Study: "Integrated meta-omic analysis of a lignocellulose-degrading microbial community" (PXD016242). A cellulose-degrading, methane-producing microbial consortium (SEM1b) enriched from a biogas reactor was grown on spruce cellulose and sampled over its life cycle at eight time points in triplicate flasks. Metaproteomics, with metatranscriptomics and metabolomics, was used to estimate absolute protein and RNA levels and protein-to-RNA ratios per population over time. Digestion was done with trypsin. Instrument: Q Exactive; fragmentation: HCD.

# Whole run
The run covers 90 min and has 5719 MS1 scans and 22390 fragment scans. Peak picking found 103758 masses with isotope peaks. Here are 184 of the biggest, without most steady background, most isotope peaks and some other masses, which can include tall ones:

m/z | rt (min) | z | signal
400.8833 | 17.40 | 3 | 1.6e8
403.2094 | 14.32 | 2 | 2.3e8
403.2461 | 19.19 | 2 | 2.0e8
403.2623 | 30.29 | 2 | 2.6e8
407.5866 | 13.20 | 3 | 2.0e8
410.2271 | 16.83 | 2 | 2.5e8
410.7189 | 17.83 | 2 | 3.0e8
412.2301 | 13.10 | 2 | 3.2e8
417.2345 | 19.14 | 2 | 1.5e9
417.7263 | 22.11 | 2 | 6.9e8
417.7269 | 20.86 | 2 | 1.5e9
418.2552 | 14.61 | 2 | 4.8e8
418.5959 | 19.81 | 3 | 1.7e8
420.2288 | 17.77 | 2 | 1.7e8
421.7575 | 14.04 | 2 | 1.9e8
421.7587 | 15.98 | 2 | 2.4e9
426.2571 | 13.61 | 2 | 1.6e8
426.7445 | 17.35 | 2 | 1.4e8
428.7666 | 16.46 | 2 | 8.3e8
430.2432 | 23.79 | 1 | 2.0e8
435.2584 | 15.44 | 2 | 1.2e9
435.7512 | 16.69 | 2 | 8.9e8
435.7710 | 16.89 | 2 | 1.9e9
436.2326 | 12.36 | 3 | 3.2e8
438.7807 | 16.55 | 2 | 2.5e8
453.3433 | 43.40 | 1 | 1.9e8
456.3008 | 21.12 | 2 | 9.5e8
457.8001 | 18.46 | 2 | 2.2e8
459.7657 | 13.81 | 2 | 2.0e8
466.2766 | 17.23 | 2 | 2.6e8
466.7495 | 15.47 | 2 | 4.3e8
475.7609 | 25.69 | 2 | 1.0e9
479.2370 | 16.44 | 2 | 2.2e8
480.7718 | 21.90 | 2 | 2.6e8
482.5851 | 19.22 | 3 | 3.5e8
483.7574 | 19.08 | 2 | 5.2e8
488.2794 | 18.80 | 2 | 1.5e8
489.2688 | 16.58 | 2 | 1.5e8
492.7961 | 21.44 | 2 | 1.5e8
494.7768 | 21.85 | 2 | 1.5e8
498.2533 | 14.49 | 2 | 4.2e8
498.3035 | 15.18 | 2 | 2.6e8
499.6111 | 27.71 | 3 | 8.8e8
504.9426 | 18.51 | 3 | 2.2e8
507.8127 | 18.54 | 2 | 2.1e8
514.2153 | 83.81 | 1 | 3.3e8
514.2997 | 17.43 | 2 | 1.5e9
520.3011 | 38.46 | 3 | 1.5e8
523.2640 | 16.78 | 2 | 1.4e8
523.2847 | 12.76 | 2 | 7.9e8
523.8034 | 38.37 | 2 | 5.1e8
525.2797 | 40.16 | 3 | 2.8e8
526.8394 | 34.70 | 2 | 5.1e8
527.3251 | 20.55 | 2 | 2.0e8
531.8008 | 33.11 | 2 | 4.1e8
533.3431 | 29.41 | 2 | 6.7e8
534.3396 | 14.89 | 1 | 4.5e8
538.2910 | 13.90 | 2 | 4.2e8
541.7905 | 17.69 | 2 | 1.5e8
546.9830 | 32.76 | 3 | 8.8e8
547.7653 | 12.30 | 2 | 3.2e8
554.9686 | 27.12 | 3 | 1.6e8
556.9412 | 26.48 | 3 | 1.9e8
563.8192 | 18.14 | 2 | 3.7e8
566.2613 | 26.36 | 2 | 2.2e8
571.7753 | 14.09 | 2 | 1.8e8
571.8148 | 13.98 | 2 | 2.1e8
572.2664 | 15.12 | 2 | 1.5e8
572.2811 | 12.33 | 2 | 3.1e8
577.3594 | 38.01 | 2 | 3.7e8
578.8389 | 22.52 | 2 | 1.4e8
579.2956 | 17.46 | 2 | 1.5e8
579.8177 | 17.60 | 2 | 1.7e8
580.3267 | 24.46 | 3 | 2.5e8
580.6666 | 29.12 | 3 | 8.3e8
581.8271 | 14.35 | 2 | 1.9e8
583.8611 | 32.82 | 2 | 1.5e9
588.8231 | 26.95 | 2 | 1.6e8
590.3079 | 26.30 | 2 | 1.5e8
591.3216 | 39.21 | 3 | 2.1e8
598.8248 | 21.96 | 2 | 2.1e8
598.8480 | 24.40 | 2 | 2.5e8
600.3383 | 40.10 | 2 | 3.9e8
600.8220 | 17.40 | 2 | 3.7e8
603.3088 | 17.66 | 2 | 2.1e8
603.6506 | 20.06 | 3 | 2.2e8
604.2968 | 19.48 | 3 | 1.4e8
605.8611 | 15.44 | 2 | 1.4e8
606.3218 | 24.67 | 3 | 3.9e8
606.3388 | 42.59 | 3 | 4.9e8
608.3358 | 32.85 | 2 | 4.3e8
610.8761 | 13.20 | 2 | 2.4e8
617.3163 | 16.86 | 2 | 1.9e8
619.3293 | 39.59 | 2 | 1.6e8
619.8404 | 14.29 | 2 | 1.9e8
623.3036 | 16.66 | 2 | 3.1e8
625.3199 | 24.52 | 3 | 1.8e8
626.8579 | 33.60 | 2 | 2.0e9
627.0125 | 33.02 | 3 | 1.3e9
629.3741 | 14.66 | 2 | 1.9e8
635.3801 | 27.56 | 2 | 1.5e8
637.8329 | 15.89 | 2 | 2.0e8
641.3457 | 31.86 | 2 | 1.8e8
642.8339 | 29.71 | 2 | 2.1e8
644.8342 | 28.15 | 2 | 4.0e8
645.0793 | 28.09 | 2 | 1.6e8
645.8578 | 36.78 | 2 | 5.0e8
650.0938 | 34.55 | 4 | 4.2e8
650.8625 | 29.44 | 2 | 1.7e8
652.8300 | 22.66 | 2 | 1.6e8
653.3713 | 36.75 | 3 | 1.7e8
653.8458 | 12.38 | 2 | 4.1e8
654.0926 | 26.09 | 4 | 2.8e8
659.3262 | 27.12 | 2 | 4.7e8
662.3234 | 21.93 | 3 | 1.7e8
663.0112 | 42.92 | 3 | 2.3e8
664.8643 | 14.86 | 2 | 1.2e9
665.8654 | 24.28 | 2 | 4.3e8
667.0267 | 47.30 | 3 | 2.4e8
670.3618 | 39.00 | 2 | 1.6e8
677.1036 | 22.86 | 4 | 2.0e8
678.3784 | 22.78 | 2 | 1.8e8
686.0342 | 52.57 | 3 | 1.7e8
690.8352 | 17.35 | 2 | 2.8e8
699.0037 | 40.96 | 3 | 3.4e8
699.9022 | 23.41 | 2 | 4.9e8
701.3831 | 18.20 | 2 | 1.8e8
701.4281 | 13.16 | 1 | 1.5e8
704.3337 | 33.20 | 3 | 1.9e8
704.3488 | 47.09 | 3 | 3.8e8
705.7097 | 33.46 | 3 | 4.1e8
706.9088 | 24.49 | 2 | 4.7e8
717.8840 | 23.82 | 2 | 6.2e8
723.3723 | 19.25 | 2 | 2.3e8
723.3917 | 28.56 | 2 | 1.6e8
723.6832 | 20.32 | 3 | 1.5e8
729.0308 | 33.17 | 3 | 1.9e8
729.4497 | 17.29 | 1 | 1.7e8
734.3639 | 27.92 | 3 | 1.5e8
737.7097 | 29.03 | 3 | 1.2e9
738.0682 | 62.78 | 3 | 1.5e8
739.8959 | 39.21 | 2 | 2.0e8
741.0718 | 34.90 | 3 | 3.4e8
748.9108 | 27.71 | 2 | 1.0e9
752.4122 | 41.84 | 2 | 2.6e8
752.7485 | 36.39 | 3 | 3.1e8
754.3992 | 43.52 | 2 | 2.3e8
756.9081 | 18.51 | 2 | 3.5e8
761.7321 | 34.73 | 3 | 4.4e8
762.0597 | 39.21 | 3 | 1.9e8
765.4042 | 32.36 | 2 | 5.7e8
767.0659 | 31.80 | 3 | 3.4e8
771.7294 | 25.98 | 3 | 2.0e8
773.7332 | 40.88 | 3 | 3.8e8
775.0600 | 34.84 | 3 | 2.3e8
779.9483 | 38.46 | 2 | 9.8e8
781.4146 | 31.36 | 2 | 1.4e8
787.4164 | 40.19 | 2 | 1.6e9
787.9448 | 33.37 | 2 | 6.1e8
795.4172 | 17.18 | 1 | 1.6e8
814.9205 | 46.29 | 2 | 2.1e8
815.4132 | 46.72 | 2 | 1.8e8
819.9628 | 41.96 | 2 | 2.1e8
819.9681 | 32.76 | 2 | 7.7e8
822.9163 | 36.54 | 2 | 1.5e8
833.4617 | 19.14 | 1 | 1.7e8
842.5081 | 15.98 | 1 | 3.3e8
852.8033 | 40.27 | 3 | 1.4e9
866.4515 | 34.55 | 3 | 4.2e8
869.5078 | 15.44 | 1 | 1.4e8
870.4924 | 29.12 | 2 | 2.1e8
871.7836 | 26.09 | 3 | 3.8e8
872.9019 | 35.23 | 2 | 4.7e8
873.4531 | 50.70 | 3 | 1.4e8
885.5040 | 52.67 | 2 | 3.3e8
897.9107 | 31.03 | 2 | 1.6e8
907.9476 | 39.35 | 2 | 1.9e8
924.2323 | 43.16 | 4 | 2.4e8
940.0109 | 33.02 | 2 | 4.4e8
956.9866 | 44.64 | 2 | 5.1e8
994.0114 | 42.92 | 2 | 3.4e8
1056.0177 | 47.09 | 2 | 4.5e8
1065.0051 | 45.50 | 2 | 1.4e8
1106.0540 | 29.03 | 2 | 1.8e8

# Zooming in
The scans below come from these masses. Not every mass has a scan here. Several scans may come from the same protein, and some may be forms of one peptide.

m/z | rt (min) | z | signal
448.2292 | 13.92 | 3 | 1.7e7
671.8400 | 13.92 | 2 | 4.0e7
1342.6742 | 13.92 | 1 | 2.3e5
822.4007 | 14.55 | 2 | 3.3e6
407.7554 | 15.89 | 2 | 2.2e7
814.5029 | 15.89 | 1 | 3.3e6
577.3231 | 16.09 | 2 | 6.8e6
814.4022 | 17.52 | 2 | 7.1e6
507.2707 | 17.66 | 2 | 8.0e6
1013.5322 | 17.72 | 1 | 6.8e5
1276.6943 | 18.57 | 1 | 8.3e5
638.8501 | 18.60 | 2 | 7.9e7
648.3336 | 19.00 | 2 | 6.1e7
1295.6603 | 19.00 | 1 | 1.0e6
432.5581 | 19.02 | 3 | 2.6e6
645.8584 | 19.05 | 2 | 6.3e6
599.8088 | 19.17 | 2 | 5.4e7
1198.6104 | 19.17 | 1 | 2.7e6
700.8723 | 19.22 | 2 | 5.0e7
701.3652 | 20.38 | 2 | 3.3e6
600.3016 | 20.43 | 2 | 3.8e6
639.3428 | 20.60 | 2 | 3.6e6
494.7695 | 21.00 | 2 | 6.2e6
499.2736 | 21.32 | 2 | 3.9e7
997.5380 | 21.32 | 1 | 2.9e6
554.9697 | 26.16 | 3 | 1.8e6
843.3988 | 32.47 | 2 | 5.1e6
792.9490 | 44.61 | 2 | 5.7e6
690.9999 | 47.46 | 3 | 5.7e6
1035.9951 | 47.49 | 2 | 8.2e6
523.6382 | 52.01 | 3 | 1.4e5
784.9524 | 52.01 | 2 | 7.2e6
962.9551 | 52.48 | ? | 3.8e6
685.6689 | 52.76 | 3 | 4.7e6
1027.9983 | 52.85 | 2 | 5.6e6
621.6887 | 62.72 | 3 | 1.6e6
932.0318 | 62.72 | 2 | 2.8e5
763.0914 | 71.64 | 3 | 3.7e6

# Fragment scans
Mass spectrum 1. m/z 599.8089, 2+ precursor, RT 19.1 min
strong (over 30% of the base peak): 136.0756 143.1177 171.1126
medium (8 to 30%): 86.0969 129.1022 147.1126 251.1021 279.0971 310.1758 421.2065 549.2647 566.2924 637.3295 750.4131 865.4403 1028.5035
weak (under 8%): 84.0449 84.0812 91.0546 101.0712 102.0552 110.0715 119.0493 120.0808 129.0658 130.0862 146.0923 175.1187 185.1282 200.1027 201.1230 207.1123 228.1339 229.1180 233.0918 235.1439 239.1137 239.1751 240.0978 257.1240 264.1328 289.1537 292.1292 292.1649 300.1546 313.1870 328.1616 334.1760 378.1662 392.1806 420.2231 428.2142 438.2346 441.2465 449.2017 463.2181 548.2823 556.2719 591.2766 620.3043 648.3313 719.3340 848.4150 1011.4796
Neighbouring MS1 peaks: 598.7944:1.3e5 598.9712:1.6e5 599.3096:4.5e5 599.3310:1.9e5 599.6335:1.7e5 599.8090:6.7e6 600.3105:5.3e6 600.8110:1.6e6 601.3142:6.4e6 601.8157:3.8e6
ID: AVYDLAQQYK (0.99)
Protein: Glutamate dehydrogenase (COPRO5265_0158, B5Y6Y1, Coprothermobacter proteolyticus)
Fragment matches:
ion	m/z
a2	143.1177
imm. Y	136.0756
b2	171.1126
imm. L/I	86.0969
y5	637.3295
y8	1028.5035
y7	865.4403
y6	750.4131
internal YD	279.0971
y1	147.1126
y4-NH3	549.2647
y2	310.1758
internal YD-CO	251.1021
y4	566.2924
y3-NH3	421.2065
y1-H2O	129.1022
y3-H2O	420.2231
y3	438.2346
y1-NH3	130.0862
imm. K-NH3	84.0812
imm. Q	101.0712
internal YDL	392.1806
internal AQ	200.1027
internal QQ	257.1240
internal DLA	300.1546
internal AQQ	328.1616
y4-H2O	548.2823
internal DL	229.1180
b4	449.2017
internal YDLA	463.2181
internal DLAQ	428.2142
internal LAQ	313.1870
imm. Q-NH3	84.0449
internal DL-CO	201.1230
internal LA	185.1282
internal VYD	378.1662
internal QY	292.1292
internal LAQQ	441.2465
y5-NH3	620.3043
internal QY-CO	264.1328
y7-NH3	848.4150
b3	334.1760
y8-NH3	1011.4796
y2-H2O	292.1649

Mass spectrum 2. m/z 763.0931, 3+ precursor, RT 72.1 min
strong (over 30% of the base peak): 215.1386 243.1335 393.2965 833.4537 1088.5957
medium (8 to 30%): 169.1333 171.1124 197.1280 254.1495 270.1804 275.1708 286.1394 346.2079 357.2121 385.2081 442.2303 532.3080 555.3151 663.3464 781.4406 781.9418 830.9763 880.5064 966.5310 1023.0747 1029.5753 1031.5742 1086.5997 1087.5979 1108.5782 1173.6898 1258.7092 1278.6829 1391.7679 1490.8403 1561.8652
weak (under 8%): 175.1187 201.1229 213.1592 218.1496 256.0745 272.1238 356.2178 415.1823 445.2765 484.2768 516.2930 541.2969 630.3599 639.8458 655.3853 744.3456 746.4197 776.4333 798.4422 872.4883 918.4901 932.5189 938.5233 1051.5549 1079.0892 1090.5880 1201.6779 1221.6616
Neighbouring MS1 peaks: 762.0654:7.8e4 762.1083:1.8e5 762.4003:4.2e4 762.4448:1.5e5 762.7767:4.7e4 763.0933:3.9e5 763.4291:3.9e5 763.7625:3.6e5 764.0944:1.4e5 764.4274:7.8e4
ID: none found

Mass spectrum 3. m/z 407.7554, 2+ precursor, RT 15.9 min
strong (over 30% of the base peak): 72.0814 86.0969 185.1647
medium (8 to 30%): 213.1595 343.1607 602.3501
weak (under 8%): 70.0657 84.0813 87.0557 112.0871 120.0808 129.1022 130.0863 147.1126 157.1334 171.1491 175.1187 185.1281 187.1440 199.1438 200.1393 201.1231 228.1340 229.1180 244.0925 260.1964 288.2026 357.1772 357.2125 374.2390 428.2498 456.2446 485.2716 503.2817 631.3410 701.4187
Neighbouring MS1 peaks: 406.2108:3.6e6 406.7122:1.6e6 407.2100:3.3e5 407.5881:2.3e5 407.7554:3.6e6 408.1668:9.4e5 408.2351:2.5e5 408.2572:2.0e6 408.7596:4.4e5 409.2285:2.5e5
ID: LVVENLK (0.99)
Protein: Alcohol dehydrogenase (TEPIRE1_0393, F4LU30, Tepidanaerobacter acetatoxydans)
Fragment matches:
ion	m/z
imm. L/I	86.0969
a2	185.1647
imm. V	72.0814
y5	602.3501
internal VEN	343.1607
b2	213.1595
y3	374.2390
y1	147.1126
y4	503.2817
internal VE	229.1180
y6	701.4187
y1-H2O	129.1022
y2	260.1964
internal NL-CO	200.1393
imm. K-NH3	84.0813
imm. N	87.0557
internal EN	244.0925
y3-NH3	357.2125
internal VV-CO	171.1491
internal NL	228.1340
y4-H2O	485.2716
internal VENL	456.2446
internal VE-CO	201.1231
y1-NH3	130.0863
internal VV	199.1438
internal ENL	357.1772

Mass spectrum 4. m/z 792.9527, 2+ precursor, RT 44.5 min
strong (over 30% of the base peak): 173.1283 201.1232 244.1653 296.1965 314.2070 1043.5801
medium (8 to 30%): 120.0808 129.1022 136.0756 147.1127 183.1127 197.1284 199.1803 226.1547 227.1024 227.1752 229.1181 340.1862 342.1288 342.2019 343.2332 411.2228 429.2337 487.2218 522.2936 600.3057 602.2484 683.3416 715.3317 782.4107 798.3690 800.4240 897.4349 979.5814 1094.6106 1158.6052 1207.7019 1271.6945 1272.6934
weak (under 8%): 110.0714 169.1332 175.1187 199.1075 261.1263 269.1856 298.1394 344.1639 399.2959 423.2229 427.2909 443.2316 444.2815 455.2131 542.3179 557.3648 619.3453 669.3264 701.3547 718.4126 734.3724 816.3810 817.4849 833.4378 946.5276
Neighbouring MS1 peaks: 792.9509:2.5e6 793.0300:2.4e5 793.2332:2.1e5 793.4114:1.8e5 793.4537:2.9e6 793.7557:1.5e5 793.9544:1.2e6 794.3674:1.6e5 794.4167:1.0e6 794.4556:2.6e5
ID: ISIIDPELM(+15.99)LTVPK (0.99)
Protein: Alcohol dehydrogenase (TEPIRE1_0393, F4LU30, Tepidanaerobacter acetatoxydans)
Fragment matches:
ion	m/z
b3-H2O	296.1965
b2	201.1232
y2	244.1653
a2	173.1283
y9	1043.5801
b3	314.2070
y9^2+	522.2936
y9-CH4SO	979.5814
internal II-CO	199.1803
y10	1158.6052
internal IID	342.2019
y1-H2O	129.1022
b2-H2O	183.1127
internal PEL	340.1862
internal SIID	429.2337
internal PELM(+15.99)	487.2218
y10-CH4SO	1094.6106
internal PE	227.1024
internal PELM(+15.99)L	600.3057
y1	147.1127
y11 iso1	1272.6934
internal II	227.1752
y2-H2O	226.1547
internal ID	229.1181
y11	1271.6945
internal DPE	342.1288
y3	343.2332
internal VP	197.1284
internal PELM(+15.99)LT	701.3547
y7	817.4849
internal IDPE	455.2131
y4	444.2815
y5	557.3648
a4	399.2959
internal PE-CO	199.1075
internal VP-CO	169.1332
internal LM(+15.99)	261.1263
b4	427.2909
b5	542.3179
y8	946.5276

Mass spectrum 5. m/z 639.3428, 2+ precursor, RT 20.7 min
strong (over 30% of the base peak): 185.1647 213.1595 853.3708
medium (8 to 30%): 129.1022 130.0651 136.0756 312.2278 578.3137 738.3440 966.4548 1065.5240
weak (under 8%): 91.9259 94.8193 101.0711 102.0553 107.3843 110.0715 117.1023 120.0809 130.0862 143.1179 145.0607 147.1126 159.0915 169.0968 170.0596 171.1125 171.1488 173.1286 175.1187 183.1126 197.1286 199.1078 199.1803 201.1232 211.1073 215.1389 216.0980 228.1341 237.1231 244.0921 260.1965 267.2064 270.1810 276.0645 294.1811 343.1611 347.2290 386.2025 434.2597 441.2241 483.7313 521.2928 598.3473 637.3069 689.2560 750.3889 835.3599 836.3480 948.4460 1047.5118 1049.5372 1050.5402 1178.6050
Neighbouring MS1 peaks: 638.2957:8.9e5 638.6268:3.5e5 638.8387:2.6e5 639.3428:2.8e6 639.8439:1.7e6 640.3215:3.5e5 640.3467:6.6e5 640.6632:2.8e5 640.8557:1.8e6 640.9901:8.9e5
ID: VLVIN(+0.98)C(+57.02)GSSSLK (0.99)
Protein: Acetate kinase (ackA, F4LVK7, Tepidanaerobacter acetatoxydans)
Fragment matches:
ion	m/z
b2	213.1595
a2	185.1647
y8	853.3708
y9	966.4548
b3	312.2278
y10	1065.5240
y7	738.3440
y1-H2O	129.1022
y6	578.3137
y1	147.1126
y9^2+	483.7313
y4	434.2597
internal GS	145.0607
y1-NH3	130.0862
y3	347.2290
internal SL	201.1232
y8-H2O	835.3599
internal SL-CO	173.1286
y9-H2O	948.4460
y2	260.1965
y8-NH3	836.3480
y11	1178.6050
y10-H2O	1047.5118
internal SL-H2O	183.1126
internal N(+0.98)C(+57.02)	276.0645
y5	521.2928

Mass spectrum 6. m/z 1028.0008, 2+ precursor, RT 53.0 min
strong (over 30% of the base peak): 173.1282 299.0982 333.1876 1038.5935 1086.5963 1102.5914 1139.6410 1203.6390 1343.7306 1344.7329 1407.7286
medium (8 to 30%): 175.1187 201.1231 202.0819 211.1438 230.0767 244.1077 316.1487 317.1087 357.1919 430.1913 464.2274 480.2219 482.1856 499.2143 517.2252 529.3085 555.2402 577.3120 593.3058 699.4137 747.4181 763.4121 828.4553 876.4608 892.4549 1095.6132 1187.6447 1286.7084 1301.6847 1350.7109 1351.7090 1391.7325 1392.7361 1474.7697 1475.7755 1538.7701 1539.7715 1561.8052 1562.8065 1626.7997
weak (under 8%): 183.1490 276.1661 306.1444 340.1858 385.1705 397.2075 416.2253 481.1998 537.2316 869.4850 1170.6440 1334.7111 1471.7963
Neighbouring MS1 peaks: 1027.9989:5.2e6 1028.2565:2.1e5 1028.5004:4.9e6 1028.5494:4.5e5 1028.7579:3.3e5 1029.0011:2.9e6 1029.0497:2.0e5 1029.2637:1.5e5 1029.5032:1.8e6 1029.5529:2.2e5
ID: SIEN(+0.98)SMGFTPLEGIIMGTR picked at isotope +1 (0.90)
Protein: Acetate kinase (ackA, F4LVK7, Tepidanaerobacter acetatoxydans)
Fragment matches:
ion	m/z
y10	1086.5963
a2	173.1282
y3	333.1876
y11	1187.6447
b2	201.1231
y13 iso1	1392.7361
y13	1391.7325
y1	175.1187
y7	747.4181
y5	577.3120
y4	464.2274
y8	876.4608
y12	1334.7111
internal GFT	306.1444
internal PLE	340.1858
y2	276.1661
internal PLEG	397.2075

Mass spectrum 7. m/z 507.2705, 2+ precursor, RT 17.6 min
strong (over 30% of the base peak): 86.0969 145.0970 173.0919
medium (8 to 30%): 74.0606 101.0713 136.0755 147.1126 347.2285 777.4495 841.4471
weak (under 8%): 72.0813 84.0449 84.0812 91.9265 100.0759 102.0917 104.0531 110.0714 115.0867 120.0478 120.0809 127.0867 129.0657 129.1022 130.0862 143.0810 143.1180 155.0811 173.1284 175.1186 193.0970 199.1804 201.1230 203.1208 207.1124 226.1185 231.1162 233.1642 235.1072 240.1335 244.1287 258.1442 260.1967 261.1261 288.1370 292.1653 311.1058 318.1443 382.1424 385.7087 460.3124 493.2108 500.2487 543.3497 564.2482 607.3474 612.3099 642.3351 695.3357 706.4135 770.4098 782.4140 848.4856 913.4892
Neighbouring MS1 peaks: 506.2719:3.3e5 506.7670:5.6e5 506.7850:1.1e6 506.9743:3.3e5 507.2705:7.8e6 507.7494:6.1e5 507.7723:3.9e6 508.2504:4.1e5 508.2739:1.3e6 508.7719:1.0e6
ID: TAAYM(+15.99)ISIK (0.99)
Protein: Glutamate dehydrogenase (COPRO5265_0158, B5Y6Y1, Coprothermobacter proteolyticus)
Fragment matches:
ion	m/z
a2	145.0970
b2	173.0919
imm. L/I	86.0969
a1	74.0606
y7-CH4SO	777.4495
y7	841.4471
imm. Y	136.0755
y1	147.1126
y3	347.2285
internal AY-CO	207.1124
y5	607.3474
y1-H2O	129.1022
y6	770.4098
b3	244.1287
internal AYM(+15.99)	382.1424
imm. K-NH3	84.0812
y1-NH3	130.0862
y4	460.3124
y6-CH4SO	706.4135
y5-CH4SO	543.3497
internal AA-CO	115.0867
internal YM(+15.99)	311.1058
y6^2+	385.7087
y2	260.1967
internal AA	143.0810
internal AY	235.1072
b2-H2O	155.0811
b3-H2O	226.1185
internal IS-CO	173.1284
internal IS	201.1230
y8-CH4SO	848.4856
imm. M	104.0531
internal M(+15.99)I	261.1261

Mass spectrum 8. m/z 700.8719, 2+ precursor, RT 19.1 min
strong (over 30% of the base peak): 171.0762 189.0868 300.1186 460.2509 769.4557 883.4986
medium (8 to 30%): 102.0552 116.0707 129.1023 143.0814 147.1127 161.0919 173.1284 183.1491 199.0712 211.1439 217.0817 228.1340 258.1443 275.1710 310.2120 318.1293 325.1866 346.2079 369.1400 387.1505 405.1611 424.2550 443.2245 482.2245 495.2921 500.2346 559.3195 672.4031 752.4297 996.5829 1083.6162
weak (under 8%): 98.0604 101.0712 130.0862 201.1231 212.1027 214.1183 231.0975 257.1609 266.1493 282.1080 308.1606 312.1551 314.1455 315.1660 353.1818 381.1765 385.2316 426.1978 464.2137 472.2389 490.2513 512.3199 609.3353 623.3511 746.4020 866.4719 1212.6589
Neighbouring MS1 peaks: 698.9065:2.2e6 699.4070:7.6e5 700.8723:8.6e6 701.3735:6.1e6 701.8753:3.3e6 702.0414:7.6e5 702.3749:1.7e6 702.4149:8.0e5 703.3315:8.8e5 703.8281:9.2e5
ID: STESLNPLVNAQK (0.99)
Protein: Glutamate dehydrogenase (COPRO5265_0158, B5Y6Y1, Coprothermobacter proteolyticus)
Fragment matches:
ion	m/z
y7	769.4557
b2-H2O	171.0762
y8	883.4986
y4	460.2509
b2	189.0868
b3-H2O	300.1186
b4-H2O	387.1505
a2	161.0919
y5	559.3195
imm. E	102.0552
y3	346.2079
b4	405.1611
y10	1083.6162
internal ES-H2O	199.0712
internal NPLV	424.2550
internal PL	211.1439
b3	318.1293
internal LNP	325.1866
y1	147.1127
internal ES	217.0817
internal PLVNA	495.2921
y1-H2O	129.1023
internal PL-CO	183.1491
y2-NH3	258.1443
y2	275.1710
internal SL-CO	173.1284
internal PLV	310.2120
b5-H2O	500.2346
internal LN	228.1340
y7-NH3	752.4297
y9	996.5829
y6	672.4031
y4-NH3	443.2245
internal SL	201.1231
internal NAQ	314.1455
internal TE	231.0975
internal PLVNAQ	623.3511
y1-NH3	130.0862
y7^2+	385.2316
y8-NH3	866.4719
internal NP	212.1027
imm. Q	101.0712
internal SLN	315.1660
y2-H2O	257.1609
internal VN	214.1183
y11	1212.6589

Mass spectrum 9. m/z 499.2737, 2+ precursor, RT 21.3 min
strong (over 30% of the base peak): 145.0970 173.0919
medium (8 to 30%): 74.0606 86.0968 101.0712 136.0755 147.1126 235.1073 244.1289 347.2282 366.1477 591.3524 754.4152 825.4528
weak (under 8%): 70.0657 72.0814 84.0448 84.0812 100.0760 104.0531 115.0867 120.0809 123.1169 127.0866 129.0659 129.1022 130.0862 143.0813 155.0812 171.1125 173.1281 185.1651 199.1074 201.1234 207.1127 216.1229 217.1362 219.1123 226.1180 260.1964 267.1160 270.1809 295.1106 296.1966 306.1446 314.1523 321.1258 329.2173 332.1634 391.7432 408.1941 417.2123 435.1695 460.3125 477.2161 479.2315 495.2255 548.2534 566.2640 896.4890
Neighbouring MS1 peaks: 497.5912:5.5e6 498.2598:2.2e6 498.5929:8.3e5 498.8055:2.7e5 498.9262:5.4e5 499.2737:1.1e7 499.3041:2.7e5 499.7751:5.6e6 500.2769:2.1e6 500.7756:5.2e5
Compared with scan 7, this peptide measures about 15.99 Da lighter. Recurring here: that scan's b2, b3, y1, y2, y3 and y4. Shifted by that mass: scan 7's y5 to 591.3524, y6 to 754.4152, y7 to 825.4528.
ID: TAAYMISIK (0.99)
Protein: Glutamate dehydrogenase (COPRO5265_0158, B5Y6Y1, Coprothermobacter proteolyticus)
Fragment matches:
ion	m/z
a2	145.0970
b2	173.0919
a1	74.0606
y7	825.4528
y3	347.2282
imm. L/I	86.0968
imm. Y	136.0755
y1	147.1126
y6	754.4152
b3	244.1289
internal AYM	366.1477
y5	591.3524
internal AY	235.1073
y4	460.3125
internal AY-CO	207.1127
y2	260.1964
y1-H2O	129.1022
internal YM	295.1106
imm. K-NH3	84.0812
imm. M	104.0531
y1-NH3	130.0862
internal AA-CO	115.0867
internal MIS	332.1634
internal YM-CO	267.1160
internal IS-CO	173.1281
internal MIS-H2O	314.1523
y8	896.4890
internal AA	143.0813
internal AAY	306.1446
b3-H2O	226.1180
internal AYMI	479.2315
internal IS	201.1234
internal YMI	408.1941
internal YMIS	495.2255
y3-H2O	329.2173
b2-H2O	155.0812

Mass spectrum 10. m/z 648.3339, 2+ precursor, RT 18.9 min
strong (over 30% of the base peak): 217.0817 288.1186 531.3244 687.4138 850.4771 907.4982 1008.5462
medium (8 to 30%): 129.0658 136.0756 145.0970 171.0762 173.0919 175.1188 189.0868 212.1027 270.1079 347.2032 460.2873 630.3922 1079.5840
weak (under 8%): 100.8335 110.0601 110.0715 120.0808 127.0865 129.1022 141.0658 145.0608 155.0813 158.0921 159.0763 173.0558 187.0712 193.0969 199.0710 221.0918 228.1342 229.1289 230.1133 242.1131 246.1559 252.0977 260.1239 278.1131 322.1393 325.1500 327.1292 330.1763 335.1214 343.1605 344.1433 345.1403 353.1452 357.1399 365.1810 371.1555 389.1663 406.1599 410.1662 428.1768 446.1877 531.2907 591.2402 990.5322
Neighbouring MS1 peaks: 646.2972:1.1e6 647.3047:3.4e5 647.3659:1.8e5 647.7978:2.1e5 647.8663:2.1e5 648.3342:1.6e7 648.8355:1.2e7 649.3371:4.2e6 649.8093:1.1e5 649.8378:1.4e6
ID: TDATGYGVALTAR (0.99)
Protein: Glutamate dehydrogenase (COPRO5265_0158, B5Y6Y1, Coprothermobacter proteolyticus)
Fragment matches:
ion	m/z
b2	217.0817
y7	687.4138
y9	907.4982
y5	531.3244
y10	1008.5462
b3	288.1186
y8	850.4771
a2	189.0868
imm. Y	136.0756
y1	175.1188
y6	630.3922
y11	1079.5840
y3	347.2032
internal AT	173.0919
internal AT-CO	145.0970
y4	460.2873
b3-H2O	270.1079
internal ATG-H2O	212.1027
b4-H2O	371.1555
y2	246.1559
b5-H2O	428.1768
internal TG	159.0763
b4	389.1663
internal GY-CO	193.0969
internal DA	187.0712
internal GY	221.0918
internal AT-H2O	155.0813
y2-NH3	229.1289
b6-H2O	591.2402
y3-NH3	330.1763
internal GVA	228.1342
y1-NH3	158.0921
b5	446.1877
a3	260.1239
b2-H2O	199.0710
y11-H2O^2+	531.2907
internal ATG	230.1133
internal TG-H2O	141.0658
internal DATG	345.1403
internal TGY	322.1393
y10-H2O	990.5322
internal GYG	278.1131

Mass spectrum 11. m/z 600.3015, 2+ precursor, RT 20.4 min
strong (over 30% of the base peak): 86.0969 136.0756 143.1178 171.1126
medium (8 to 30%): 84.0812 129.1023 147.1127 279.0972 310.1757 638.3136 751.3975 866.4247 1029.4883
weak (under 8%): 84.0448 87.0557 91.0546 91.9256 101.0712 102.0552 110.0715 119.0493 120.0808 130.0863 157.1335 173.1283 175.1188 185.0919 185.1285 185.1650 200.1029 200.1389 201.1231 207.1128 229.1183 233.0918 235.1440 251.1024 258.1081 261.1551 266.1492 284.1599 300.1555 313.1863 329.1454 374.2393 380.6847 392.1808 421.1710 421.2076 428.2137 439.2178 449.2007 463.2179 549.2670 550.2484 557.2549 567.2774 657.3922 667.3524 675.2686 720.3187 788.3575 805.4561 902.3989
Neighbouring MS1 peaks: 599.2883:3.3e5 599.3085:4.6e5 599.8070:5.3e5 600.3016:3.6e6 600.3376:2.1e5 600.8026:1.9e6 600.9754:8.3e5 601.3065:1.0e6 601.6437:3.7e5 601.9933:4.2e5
Relative to scan 1, the neutral mass is about 0.99 Da heavier. The peaks in common include scan 1's b2, b4, y1 and y2. Moved by the same mass: scan 1's y3 to 439.2178, y4 to 567.2774, y5 to 638.3136, y6 to 751.3975, y7 to 866.4247.
ID: AVYDLAQQ(+0.98)YK (0.98)
Protein: Glutamate dehydrogenase (COPRO5265_0158, B5Y6Y1, Coprothermobacter proteolyticus)
Fragment matches:
ion	m/z
a2	143.1178
imm. Y	136.0756
imm. L/I	86.0969
b2	171.1126
y8	1029.4883
y6	751.3975
y7	866.4247
y5	638.3136
y1-H2O	129.1023
y1	147.1127
y2	310.1757
internal YD	279.0972
imm. K-NH3	84.0812
internal YD-CO	251.1024
y3-H2O	421.2076
y4	567.2774
y3	439.2178
internal AQQ(+0.98)	329.1454
y1-NH3	130.0863
internal YDL	392.1808
internal AQ	200.1029
internal QQ(+0.98)	258.1081
imm. Q-NH3	84.0448
y4-NH3	550.2484
internal DLA	300.1555
internal LA	185.1285
imm. Q	101.0712
internal DL	229.1183
internal DL-CO	201.1231
internal LA-CO	157.1335
internal QQ(+0.98)Y	421.1710
y4-H2O	549.2670
internal YDLA	463.2179
internal LAQ	313.1863
internal DLAQ	428.2137
b4	449.2007

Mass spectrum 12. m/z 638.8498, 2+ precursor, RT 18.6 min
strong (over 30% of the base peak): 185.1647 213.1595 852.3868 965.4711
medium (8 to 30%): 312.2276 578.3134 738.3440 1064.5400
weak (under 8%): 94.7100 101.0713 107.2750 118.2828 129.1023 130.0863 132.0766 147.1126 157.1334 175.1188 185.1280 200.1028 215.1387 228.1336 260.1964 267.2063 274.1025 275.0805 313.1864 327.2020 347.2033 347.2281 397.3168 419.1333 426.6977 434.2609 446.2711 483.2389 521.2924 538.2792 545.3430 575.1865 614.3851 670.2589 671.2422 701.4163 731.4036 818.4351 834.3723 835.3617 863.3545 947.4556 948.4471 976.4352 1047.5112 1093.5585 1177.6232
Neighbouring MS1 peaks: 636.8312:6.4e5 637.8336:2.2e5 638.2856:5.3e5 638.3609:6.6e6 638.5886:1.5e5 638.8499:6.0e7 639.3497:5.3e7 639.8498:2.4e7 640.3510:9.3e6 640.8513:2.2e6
Relative to scan 5, this peptide measures about 0.99 Da lighter. Recurring here: that scan's b3, y1, y2, y3, y4, y5, y6 and y7. Shifted by that mass, divided by the ion's charge: that scan's y8 to 852.3868, y9 to 965.4711, y9^2+ to 483.2389, y10 to 1064.5400, y11 to 1177.6232.
ID: VLVINC(+57.02)GSSSLK (0.99)
Protein: Acetate kinase (ackA, F4LVK7, Tepidanaerobacter acetatoxydans)
Fragment matches:
ion	m/z
b2	213.1595
a2	185.1647
y8	852.3868
y9	965.4711
y10	1064.5400
b3	312.2276
y7	738.3440
y6	578.3134
y4	434.2609
y1	147.1126
y3	347.2281
internal NC(+57.02)	275.0805
y8-NH3	835.3617
y5	521.2924
y1-H2O	129.1023
internal VIN	327.2020
y1-NH3	130.0863
y9-NH3	948.4471
internal IN	228.1336
y11	1177.6232
y2	260.1964
y8^2+	426.6977
y8-H2O	834.3723
internal NC(+57.02)GS	419.1333
y9^2+	483.2389
y9-H2O	947.4556
y10-NH3	1047.5112
Probable second peptide in the scan: IAQFSGEVVTAR/2 at m/z 639.35, with y1 175.1188, b2 185.1280, b3 313.1864, y3 347.2033, y4 446.2711, y5 545.3430, y7 731.4036, y8 818.4351, y10 1093.5585

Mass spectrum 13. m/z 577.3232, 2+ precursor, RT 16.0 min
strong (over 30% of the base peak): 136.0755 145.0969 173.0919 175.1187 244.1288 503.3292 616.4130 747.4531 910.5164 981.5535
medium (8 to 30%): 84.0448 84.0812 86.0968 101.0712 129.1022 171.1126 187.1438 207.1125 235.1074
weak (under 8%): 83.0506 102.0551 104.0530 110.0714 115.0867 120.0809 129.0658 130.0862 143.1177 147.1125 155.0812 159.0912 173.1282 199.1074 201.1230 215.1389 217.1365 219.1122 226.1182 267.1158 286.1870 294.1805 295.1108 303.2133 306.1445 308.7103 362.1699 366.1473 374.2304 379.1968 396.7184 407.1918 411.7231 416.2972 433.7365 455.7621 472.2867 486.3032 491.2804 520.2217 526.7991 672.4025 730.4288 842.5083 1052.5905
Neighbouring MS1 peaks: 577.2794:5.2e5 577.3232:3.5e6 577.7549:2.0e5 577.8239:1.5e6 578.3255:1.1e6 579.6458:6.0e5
Against scan 9, the neutral mass is about 156.10 Da heavier. Recurring here: that scan's b2 and b3. Moved by the same mass: that scan's y1 to 303.2133 (y2 here), y2 to 416.2972 (y3 here), y3 to 503.3292 (y4 here), y4 to 616.4130 (y5 here), y5 to 747.4531 (y6 here).
ID: TAAYMISIKR (0.99)
Protein: Glutamate dehydrogenase (COPRO5265_0158, B5Y6Y1, Coprothermobacter proteolyticus)
Fragment matches:
ion	m/z
b2	173.0919
a2	145.0969
y6	747.4531
b3	244.1288
imm. Y	136.0755
y5	616.4130
y4	503.3292
y7	910.5164
y8	981.5535
y1	175.1187
imm. L/I	86.0968
internal AY-CO	207.1125
internal AY	235.1074
imm. K-NH3	84.0812
a4	379.1968
y7^2+	455.7621
y8^2+	491.2804
internal YM-CO	267.1158
b4	407.1918
imm. M	104.0530
y2	303.2133
y6^2+	374.2304
internal AYM	366.1473
y2-NH3	286.1870
y3	416.2972
internal YM	295.1108
internal IS-CO	173.1282
b3-H2O	226.1182
y9^2+	526.7991
internal AAY	306.1445
y5^2+	308.7103
internal IS	201.1230
y9	1052.5905
y4-NH3	486.3032
b2-H2O	155.0812
y6-NH3	730.4288
b5-H2O	520.2217

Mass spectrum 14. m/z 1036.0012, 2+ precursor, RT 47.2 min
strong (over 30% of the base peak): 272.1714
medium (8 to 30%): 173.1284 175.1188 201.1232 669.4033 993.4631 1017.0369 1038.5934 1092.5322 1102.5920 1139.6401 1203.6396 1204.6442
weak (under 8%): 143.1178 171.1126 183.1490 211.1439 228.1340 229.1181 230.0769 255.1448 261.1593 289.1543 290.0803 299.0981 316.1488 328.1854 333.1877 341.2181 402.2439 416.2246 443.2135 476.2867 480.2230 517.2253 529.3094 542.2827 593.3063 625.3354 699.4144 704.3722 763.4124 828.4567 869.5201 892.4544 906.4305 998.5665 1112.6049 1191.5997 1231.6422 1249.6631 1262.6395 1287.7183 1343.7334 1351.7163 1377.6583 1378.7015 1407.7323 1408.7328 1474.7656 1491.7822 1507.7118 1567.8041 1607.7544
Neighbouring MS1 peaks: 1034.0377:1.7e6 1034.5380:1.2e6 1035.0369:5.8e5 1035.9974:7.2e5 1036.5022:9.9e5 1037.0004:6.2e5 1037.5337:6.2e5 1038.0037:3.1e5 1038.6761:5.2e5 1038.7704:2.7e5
ID: SIEN(+0.98)SMGFTPLEGIIM(+15.99)GTR picked at isotope +1 (0.85); else SIENSMGFTPLEGIIM(+15.99)GTR picked at isotope +2 (0.05)
The 1 Da shift has two readings: isotope or deamidation.
Protein: Acetate kinase (ackA, F4LVK7, Tepidanaerobacter acetatoxydans)
Fragment matches under the best match:
ion	m/z
y10	1102.5920
y10-CH4SO	1038.5934
y1	175.1188
y11 iso1	1204.6442
y11	1203.6396
b2	201.1232
y11-CH4SO	1139.6401
a2	173.1284
y13-CH4SO	1343.7334
y3	333.1877
y7	763.4124
y13 iso1	1408.7328
y13	1407.7323
y7-CH4SO	699.4144
y5	593.3063
y8	892.4544
y4	480.2230
y5-CH4SO	529.3094
y13^2+	704.3722
y4-CH4SO	416.2246
y8-CH4SO	828.4567
y14-CH4SO	1474.7656

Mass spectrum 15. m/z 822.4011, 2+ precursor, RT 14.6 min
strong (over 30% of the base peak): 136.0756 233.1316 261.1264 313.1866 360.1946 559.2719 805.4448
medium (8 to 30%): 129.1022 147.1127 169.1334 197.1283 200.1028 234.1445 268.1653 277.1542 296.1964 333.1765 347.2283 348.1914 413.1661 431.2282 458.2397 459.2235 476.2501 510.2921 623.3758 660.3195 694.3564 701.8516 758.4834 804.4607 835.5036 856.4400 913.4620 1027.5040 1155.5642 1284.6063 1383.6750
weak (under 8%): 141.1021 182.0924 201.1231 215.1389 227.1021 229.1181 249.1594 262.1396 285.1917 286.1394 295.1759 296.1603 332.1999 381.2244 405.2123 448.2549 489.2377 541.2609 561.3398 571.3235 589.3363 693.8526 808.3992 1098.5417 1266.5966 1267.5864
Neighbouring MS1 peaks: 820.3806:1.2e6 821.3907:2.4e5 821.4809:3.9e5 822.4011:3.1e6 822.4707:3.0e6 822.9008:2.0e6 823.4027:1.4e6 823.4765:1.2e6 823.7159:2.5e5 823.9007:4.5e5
ID: M(+15.99)IVEGANGPVTPEADK (0.99)
Protein: Glutamate dehydrogenase (COPRO5265_0158, B5Y6Y1, Coprothermobacter proteolyticus)
Fragment matches:
ion	m/z
a2	233.1316
y5	559.2719
b2	261.1264
b3	360.1946
y12	1155.5642
y6	660.3195
y13	1284.6063
y9	913.4620
y14	1383.6750
y8	856.4400
y10	1027.5040
b3-CH4SO	296.1964
y3	333.1765
y1-H2O	129.1022
internal PEAD	413.1661
y1	147.1127
b2-CH4SO	197.1283
y2	262.1396
y11	1098.5417
y13-NH3	1267.5864
y5-H2O	541.2609
b4	489.2377
a3	332.1999
y13-H2O	1266.5966
internal VE	229.1181
internal VT	201.1231
internal PE	227.1021
internal VEG	286.1394

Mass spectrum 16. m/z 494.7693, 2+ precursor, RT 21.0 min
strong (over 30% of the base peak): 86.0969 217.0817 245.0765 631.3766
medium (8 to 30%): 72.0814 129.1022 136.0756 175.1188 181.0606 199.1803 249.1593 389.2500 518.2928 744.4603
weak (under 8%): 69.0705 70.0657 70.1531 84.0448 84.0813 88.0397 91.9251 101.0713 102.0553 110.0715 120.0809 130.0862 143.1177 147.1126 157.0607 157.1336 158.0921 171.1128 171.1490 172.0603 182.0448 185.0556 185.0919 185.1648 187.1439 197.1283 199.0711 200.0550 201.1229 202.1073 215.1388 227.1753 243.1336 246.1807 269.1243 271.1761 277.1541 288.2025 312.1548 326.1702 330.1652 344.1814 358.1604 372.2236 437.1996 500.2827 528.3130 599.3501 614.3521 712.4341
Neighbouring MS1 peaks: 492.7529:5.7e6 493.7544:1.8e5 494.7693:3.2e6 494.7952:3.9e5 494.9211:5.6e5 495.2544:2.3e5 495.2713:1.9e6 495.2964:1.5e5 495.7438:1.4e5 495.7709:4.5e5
ID: DEIIETIR (0.99)
Protein: UPF0210 protein TEPIRE1_2679 (TEPIRE1_2679, U4Q9P2, Tepidanaerobacter acetatoxydans)
Fragment matches:
ion	m/z
imm. L/I	86.0969
b2	245.0765
y5	631.3766
a2	217.0817
y4	518.2928
y6	744.4603
y1	175.1188
y3	389.2500
internal II-CO	199.1803
imm. E	102.0553
b3	358.1604
a1	88.0397
internal TI	215.1388
imm. E-H2O	84.0448
internal II	227.1753
y4-H2O	500.2827
y2-NH3	271.1761
internal EI	243.1336
y2	288.2025
internal TI-CO	187.1439
y3-NH3	372.2236
y1-NH3	158.0921
a3	330.1652
internal IET-H2O	326.1702
internal IET	344.1814
internal TI-H2O	197.1283
y5-NH3	614.3521

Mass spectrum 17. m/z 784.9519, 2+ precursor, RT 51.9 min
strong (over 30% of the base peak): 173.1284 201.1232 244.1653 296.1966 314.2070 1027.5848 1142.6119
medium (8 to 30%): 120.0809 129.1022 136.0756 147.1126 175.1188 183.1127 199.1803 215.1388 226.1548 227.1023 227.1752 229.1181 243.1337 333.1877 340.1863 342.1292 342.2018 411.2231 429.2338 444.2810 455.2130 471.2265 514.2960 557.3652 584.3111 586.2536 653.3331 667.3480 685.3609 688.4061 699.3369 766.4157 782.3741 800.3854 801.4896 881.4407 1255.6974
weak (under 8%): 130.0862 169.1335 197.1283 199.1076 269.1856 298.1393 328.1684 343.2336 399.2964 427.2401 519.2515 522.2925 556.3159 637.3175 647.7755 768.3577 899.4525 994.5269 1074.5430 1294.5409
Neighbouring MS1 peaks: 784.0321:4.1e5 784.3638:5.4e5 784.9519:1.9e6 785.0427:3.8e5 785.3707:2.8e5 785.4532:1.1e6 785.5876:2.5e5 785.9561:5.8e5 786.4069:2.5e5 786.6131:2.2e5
Compared with scan 4, the neutral mass is about 16.00 Da lighter. The peaks in common include scan 4's b2, b3, y1, y2, y3, y4 and y5. Moved by the same mass, divided by the ion's charge: that scan's y7 to 801.4896, y9 to 1027.5848, y9^2+ to 514.2960, y10 to 1142.6119, y11 to 1255.6974.
ID: ISIIDPELMLTVPK (0.99)
Protein: Alcohol dehydrogenase (TEPIRE1_0393, F4LU30, Tepidanaerobacter acetatoxydans)
Fragment matches:
ion	m/z
b3-H2O	296.1966
b2	201.1232
y9	1027.5848
a2	173.1284
y2	244.1653
y10	1142.6119
b3	314.2070
internal II-CO	199.1803
internal PEL	340.1863
internal IID	342.2018
y11	1255.6974
y9^2+	514.2960
b2-H2O	183.1127
internal PE	227.1023
internal IDPE	455.2130
internal PELML	584.3111
internal PELM	471.2265
y1-H2O	129.1022
internal SIID	429.2338
internal DPE	342.1292
internal II	227.1752
y1	147.1126
y4	444.2810
internal ID	229.1181
y5	557.3652
y6	688.4061
internal PELMLT	685.3609
internal EL	243.1337
y2-H2O	226.1548
internal LT	215.1388
y7	801.4896
y3	343.2336
internal VP	197.1283
b9-H2O	994.5269
internal VP-CO	169.1335
y1-NH3	130.0862
internal PE-CO	199.1076

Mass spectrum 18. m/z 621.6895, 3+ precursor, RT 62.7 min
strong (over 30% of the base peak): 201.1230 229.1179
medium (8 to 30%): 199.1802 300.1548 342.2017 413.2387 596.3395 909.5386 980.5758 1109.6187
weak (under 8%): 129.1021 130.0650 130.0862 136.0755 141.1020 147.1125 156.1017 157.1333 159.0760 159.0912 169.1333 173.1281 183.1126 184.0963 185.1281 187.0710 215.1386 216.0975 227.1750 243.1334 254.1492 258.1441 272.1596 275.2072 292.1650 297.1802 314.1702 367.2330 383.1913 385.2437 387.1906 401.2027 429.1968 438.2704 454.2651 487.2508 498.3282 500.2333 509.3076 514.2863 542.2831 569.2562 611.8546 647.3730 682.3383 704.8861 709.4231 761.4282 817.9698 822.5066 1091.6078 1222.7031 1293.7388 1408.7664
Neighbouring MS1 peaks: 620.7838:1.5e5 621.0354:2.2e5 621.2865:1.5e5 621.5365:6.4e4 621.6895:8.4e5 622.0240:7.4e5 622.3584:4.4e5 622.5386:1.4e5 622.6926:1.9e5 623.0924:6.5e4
ID: DILLDALEASLISAYKK (0.99)
Protein: Transcription termination/antitermination protein NusA (nusA, U4Q8N7, Tepidanaerobacter acetatoxydans)
Fragment matches:
ion	m/z
a2	201.1230
b2	229.1179
y10	1109.6187
internal LDA	300.1548
b3	342.2017
y9	980.5758
internal IL-CO	199.1802
y8	909.5386
y5	596.3395
internal LLDA	413.2387
y6	709.4231
y1-H2O	129.1021
y11	1222.7031
internal IL	227.1750
internal ASLI	385.2437
y7	822.5066
imm. Y	136.0755
y3	438.2704
y13	1408.7664
y2	275.2072
internal AL-CO	157.1333
internal LE	243.1334
internal DA	187.0710
internal DALE	429.1968
y13^2+	704.8861
y14^2+	761.4282
internal YK	292.1650
y4	509.3076
y10-H2O	1091.6078
internal ASL	272.1596
internal AL	185.1281
y1	147.1125
internal ALE	314.1702
y12	1293.7388
y11^2+	611.8546
internal ASL-H2O	254.1492
y12^2+	647.3730
y15^2+	817.9698
internal LE-CO	215.1386
internal AS	159.0760
y1-NH3	130.0862
internal LEAS	401.2027

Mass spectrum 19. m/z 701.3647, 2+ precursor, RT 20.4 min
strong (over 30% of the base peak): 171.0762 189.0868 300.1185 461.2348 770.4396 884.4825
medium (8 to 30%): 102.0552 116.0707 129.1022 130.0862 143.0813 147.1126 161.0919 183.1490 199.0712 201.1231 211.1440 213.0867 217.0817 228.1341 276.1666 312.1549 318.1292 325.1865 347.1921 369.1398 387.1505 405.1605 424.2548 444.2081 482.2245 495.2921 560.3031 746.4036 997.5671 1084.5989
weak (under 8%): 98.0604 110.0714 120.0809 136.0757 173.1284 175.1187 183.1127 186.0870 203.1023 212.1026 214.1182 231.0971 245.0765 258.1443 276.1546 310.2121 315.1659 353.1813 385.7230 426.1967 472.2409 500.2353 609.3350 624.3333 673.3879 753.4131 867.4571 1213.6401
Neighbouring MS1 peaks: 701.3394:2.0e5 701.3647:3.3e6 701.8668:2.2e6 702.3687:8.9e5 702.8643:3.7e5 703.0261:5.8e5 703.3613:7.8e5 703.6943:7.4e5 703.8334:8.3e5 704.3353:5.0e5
Relative to scan 8, the neutral mass is about 0.99 Da heavier. The peaks in common include scan 8's b2, b3, b4 and y1. Moved by the same mass: scan 8's y2 to 276.1546, y3 to 347.1921, y4 to 461.2348, y5 to 560.3031, y6 to 673.3879.
ID: STESLNPLVNAQ(+0.98)K (0.99)
Protein: Glutamate dehydrogenase (COPRO5265_0158, B5Y6Y1, Coprothermobacter proteolyticus)
Fragment matches:
ion	m/z
y7	770.4396
b2-H2O	171.0762
y8	884.4825
b2	189.0868
y4	461.2348
b3-H2O	300.1185
b4-H2O	387.1505
a2	161.0919
imm. E	102.0552
y1-H2O	129.1022
y5	560.3031
y10	1084.5989
internal PL	211.1440
internal ES-H2O	199.0712
y1	147.1126
internal PL-CO	183.1490
b4	405.1605
b3	318.1292
internal LN	228.1341
internal LNP	325.1865
internal ES	217.0817
internal NPLV	424.2548
y9	997.5671
internal SL	201.1231
y4-NH3	444.2081
y3	347.1921
internal PLVNA	495.2921
internal TE-H2O	213.0867
y1-NH3	130.0862
internal VN	214.1182
y11	1213.6401
internal PLVNAQ(+0.98)	624.3333
internal SL-CO	173.1284
b5-H2O	500.2353
internal TE	231.0971
y2-H2O	258.1443
internal PLV	310.2121
internal NA	186.0870
internal NP	212.1026
y6	673.3879
internal SLN	315.1659
y2	276.1546
y7-NH3	753.4131
y8-NH3	867.4571
internal TE-CO	203.1023
y7^2+	385.7230
internal SL-H2O	183.1127

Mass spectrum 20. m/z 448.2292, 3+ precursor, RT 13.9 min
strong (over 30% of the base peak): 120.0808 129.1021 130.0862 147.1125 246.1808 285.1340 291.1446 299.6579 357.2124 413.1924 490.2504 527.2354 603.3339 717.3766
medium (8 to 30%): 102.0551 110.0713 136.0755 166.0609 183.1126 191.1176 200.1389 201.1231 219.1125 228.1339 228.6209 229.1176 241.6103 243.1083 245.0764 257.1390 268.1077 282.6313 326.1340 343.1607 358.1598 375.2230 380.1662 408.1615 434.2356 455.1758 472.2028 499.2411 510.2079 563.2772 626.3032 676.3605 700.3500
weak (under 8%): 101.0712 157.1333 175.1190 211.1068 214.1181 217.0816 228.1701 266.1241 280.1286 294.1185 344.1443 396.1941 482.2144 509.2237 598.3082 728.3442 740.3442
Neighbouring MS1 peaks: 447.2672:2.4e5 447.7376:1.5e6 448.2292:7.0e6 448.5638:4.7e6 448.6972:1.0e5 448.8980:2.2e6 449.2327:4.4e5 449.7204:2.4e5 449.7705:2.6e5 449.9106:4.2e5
ID: FHQNVNLDEVK (0.99)
Protein: Glutamate dehydrogenase (COPRO5265_0158, B5Y6Y1, Coprothermobacter proteolyticus)
Fragment matches:
ion	m/z
b2	285.1340
b4	527.2354
y1	147.1125
imm. F	120.0808
y2	246.1808
b3	413.1924
y4	490.2504
y1-H2O	129.1021
y1-NH3	130.0862
y6	717.3766
y5	603.3339
y3-H2O	357.2124
internal DE	245.0764
imm. H	110.0713
y6-NH3	700.3500
internal LDE	358.1598
internal NL	228.1339
internal LD	229.1176
y3	375.2230
b5	626.3032
internal NL-CO	200.1389
a4	499.2411
internal QN	243.1083
internal DEV-H2O	326.1340
b4-NH3	510.2079
imm. E	102.0551
internal NLDE	472.2028
internal LD-CO	201.1231
a2	257.1390
internal HQN	380.1662
internal NLD	343.1607
internal HQ	266.1241
internal DE-CO	217.0816
internal DEV	344.1443
y2-H2O	228.1701
imm. Q	101.0712
b4-H2O	509.2237
internal NV	214.1181
y10^2+	598.3082
b6	740.3442

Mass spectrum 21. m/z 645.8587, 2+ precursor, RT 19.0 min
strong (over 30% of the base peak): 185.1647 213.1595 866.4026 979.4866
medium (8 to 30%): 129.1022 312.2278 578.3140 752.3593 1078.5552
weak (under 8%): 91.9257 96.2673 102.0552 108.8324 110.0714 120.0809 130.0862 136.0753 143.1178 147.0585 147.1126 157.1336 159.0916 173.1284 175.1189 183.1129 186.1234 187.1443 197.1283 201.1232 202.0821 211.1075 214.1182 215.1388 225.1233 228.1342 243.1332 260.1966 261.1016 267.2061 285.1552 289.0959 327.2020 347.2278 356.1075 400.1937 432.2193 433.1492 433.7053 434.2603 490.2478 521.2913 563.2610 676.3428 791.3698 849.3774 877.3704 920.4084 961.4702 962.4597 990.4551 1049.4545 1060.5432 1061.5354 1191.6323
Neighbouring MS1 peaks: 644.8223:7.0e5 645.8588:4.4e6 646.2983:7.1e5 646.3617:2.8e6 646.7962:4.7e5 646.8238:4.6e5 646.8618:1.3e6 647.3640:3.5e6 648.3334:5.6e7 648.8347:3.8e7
Against scan 12, this peptide measures about 14.02 Da heavier. Recurring here: scan 12's b2, b3, y1, y2, y3, y4, y5 and y6. Shifted by that mass, divided by the ion's charge: scan 12's y7 to 752.3593, y8 to 866.4026, y8^2+ to 433.7053, y9 to 979.4866, y9^2+ to 490.2478.
ID: VLVINC(+71.04)GSSSLK (0.90)
Protein: Acetate kinase (ackA, F4LVK7, Tepidanaerobacter acetatoxydans)
Fragment matches:
ion	m/z
b2	213.1595
a2	185.1647
y8	866.4026
y9	979.4866
y10	1078.5552
b3	312.2278
y7	752.3593
y6	578.3140
y1-H2O	129.1022
y1	147.1126
y1-NH3	130.0862
y4	434.2603
y2	260.1966
y8-NH3	849.3774
internal NC(+71.04)	289.0959
y3	347.2278
internal VIN	327.2020
internal IN	228.1342
y5	521.2913
y9-NH3	962.4597
internal SL	201.1232
internal NC(+71.04)-CO	261.1016
internal NC(+71.04)GS	433.1492
y8^2+	433.7053
y9^2+	490.2478
y10-NH3	1061.5354
internal SL-CO	173.1284
y11	1191.6323
y9-H2O	961.4702
y10-H2O	1060.5432
internal SL-H2O	183.1129

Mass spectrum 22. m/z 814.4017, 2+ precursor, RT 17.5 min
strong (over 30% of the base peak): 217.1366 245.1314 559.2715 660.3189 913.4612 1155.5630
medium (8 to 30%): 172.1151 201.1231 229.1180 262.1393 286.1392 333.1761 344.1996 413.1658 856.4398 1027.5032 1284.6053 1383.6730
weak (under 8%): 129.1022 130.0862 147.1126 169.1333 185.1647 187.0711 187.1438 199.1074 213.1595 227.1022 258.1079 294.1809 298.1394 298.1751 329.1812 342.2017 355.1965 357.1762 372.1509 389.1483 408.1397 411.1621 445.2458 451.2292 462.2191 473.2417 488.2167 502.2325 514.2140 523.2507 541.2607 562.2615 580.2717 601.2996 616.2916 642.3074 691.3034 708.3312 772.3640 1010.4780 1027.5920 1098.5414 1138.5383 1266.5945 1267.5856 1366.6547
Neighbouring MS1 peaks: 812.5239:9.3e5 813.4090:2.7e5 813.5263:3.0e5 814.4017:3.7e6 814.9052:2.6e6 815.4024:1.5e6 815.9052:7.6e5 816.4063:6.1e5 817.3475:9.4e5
Relative to scan 15, this peptide measures about 16.00 Da lighter. The peaks in common include scan 15's y6, y8, y9, y10, y11, y12, y13 and y14. Shifted by that mass: that scan's b2 to 245.1314, b3 to 344.1996, b4 to 473.2417.
ID: MIVEGANGPVTPEADK (0.99)
Protein: Glutamate dehydrogenase (COPRO5265_0158, B5Y6Y1, Coprothermobacter proteolyticus)
Fragment matches:
ion	m/z
a2	217.1366
y5	559.2715
b2	245.1314
y12	1155.5630
y6	660.3189
y9	913.4612
y8	856.4398
y10	1027.5032
y13	1284.6053
b3	344.1996
y3	333.1761
internal VE	229.1180
internal VEG	286.1392
y14	1383.6730
internal PEAD	413.1658
internal VT	201.1231
y2	262.1393
y11	1098.5414
y1	147.1126
y5-H2O	541.2607
y1-H2O	129.1022
y13-NH3	1267.5856
internal PE	227.1022
y12-NH3	1138.5383
y13-H2O	1266.5945
y10-NH3	1010.4780
b4	473.2417
internal PEA	298.1394
internal IV	213.1595
internal VEGA	357.1762
internal IV-CO	185.1647
y4	462.2191
y6-H2O	642.3074
b8	772.3640
internal EGA	258.1079
internal PVT	298.1751
internal TP	199.1074
internal IVE	342.2017
internal GPVT	355.1965
y1-NH3	130.0862
internal EG	187.0711
internal EGAN	372.1509
b14	1366.6547
b6	601.2996
a4	445.2458

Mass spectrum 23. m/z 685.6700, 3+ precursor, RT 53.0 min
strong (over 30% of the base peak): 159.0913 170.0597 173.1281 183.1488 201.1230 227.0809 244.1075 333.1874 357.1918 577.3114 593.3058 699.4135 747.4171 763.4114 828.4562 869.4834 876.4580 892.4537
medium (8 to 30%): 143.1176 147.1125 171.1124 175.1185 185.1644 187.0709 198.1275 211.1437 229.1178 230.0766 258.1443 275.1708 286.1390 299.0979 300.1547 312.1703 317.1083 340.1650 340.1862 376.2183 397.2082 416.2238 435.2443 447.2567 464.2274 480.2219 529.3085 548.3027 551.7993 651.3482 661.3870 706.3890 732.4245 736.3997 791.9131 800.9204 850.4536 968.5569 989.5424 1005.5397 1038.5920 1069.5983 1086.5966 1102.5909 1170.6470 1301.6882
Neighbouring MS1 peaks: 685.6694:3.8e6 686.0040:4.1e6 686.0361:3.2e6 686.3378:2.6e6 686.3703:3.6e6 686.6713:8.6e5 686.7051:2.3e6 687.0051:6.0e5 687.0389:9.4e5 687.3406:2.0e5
ID: SIEN(+0.98)SMGFTPLEGIIMGTR picked at isotope +1 (0.85); else none of these (0.15)
Protein: Acetate kinase (ackA, F4LVK7, Tepidanaerobacter acetatoxydans)
Fragment matches:
ion	m/z
a2	173.1281
y3	333.1874
y5	577.3114
y7	747.4171
b2	201.1230
y8	876.4580
internal PLE	340.1862
y4	464.2274
internal LEG	300.1547
y1	175.1185
y10	1086.5966
internal PLEG	397.2082
y9	989.5424

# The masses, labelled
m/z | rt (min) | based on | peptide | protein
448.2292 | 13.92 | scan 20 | FHQNVNLDEVK | Glutamate dehydrogenase (B5Y6Y1)
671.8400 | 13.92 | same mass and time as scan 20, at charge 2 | FHQNVNLDEVK | Glutamate dehydrogenase (B5Y6Y1)
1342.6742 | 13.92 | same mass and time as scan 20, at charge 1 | FHQNVNLDEVK | Glutamate dehydrogenase (B5Y6Y1)
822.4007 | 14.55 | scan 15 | M(+15.99)IVEGANGPVTPEADK | Glutamate dehydrogenase (B5Y6Y1)
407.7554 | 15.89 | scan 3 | LVVENLK | Alcohol dehydrogenase (F4LU30)
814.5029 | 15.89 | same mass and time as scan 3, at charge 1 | LVVENLK | Alcohol dehydrogenase (F4LU30)
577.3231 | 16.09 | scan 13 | TAAYMISIKR | Glutamate dehydrogenase (B5Y6Y1)
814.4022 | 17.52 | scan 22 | MIVEGANGPVTPEADK | Glutamate dehydrogenase (B5Y6Y1)
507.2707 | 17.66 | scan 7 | TAAYM(+15.99)ISIK | Glutamate dehydrogenase (B5Y6Y1)
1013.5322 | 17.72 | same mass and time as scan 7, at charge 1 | TAAYM(+15.99)ISIK | Glutamate dehydrogenase (B5Y6Y1)
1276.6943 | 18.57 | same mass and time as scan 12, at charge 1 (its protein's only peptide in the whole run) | VLVINC(+57.02)GSSSLK | ackA (rests on one peptide)
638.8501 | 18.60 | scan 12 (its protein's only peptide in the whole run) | VLVINC(+57.02)GSSSLK | ackA (rests on one peptide)
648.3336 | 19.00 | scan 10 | TDATGYGVALTAR | Glutamate dehydrogenase (B5Y6Y1)
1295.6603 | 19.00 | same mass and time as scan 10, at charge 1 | TDATGYGVALTAR | Glutamate dehydrogenase (B5Y6Y1)
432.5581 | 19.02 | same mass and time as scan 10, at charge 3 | TDATGYGVALTAR | Glutamate dehydrogenase (B5Y6Y1)
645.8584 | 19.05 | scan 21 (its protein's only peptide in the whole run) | VLVINC(+71.04)GSSSLK | ackA (rests on one peptide)
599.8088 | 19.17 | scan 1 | AVYDLAQQYK | Glutamate dehydrogenase (B5Y6Y1)
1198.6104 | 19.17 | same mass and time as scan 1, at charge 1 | AVYDLAQQYK | Glutamate dehydrogenase (B5Y6Y1)
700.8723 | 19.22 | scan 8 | STESLNPLVNAQK | Glutamate dehydrogenase (B5Y6Y1)
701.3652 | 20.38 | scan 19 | STESLNPLVNAQ(+0.98)K | Glutamate dehydrogenase (B5Y6Y1)
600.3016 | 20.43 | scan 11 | AVYDLAQQ(+0.98)YK | Glutamate dehydrogenase (B5Y6Y1)
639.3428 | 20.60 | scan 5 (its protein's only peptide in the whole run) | VLVIN(+0.98)C(+57.02)GSSSLK | ackA (rests on one peptide)
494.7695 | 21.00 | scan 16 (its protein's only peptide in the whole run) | DEIIETIR | UPF0210 protein TEPIRE1_2679 (U4Q9P2) (rests on one peptide)
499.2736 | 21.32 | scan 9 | TAAYMISIK | Glutamate dehydrogenase (B5Y6Y1)
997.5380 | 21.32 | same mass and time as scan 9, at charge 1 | TAAYMISIK | Glutamate dehydrogenase (B5Y6Y1)
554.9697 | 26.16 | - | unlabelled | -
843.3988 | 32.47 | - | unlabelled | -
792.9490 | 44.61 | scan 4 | ISIIDPELM(+15.99)LTVPK | Alcohol dehydrogenase (F4LU30)
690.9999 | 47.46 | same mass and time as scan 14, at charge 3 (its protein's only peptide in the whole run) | SIEN(+0.98)SMGFTPLEGIIM(+15.99)GTR picked at isotope +1 | ackA (rests on one peptide)
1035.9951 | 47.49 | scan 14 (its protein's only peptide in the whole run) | SIEN(+0.98)SMGFTPLEGIIM(+15.99)GTR picked at isotope +1 | ackA (rests on one peptide)
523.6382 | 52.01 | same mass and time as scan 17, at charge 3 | ISIIDPELMLTVPK | Alcohol dehydrogenase (F4LU30)
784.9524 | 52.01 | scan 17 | ISIIDPELMLTVPK | Alcohol dehydrogenase (F4LU30)
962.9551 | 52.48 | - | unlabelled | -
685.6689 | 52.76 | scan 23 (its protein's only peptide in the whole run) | SIEN(+0.98)SMGFTPLEGIIMGTR picked at isotope +1 | ackA (rests on one peptide)
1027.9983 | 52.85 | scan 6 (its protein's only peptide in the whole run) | SIEN(+0.98)SMGFTPLEGIIMGTR picked at isotope +1 | ackA (rests on one peptide)
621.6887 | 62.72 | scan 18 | DILLDALEASLISAYKK | nusA
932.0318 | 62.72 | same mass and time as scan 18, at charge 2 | DILLDALEASLISAYKK | nusA
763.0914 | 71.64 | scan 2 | unlabelled | -

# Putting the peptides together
- Scans 1, 7, 8, 9, 10, 11, 13, 15, 19, 20 and 22: 7 peptides of Glutamate dehydrogenase (COPRO5265_0158, B5Y6Y1, Coprothermobacter proteolyticus). These scans cover residues 2-14, 76-86, 188-200, 312-327, 382-391 and 396-405 of its 416 residues.
- Scans 3, 4 and 17: 2 peptides of Alcohol dehydrogenase (TEPIRE1_0393, F4LU30, Tepidanaerobacter acetatoxydans). These scans cover residues 170-183 and 220-226 of its 383 residues.
- Scans 5, 6, 12, 14, 21 and 23: 2 peptides of Acetate kinase (ackA, F4LVK7, Tepidanaerobacter acetatoxydans). These scans cover residues 4-15 and 224-242 of its 400 residues.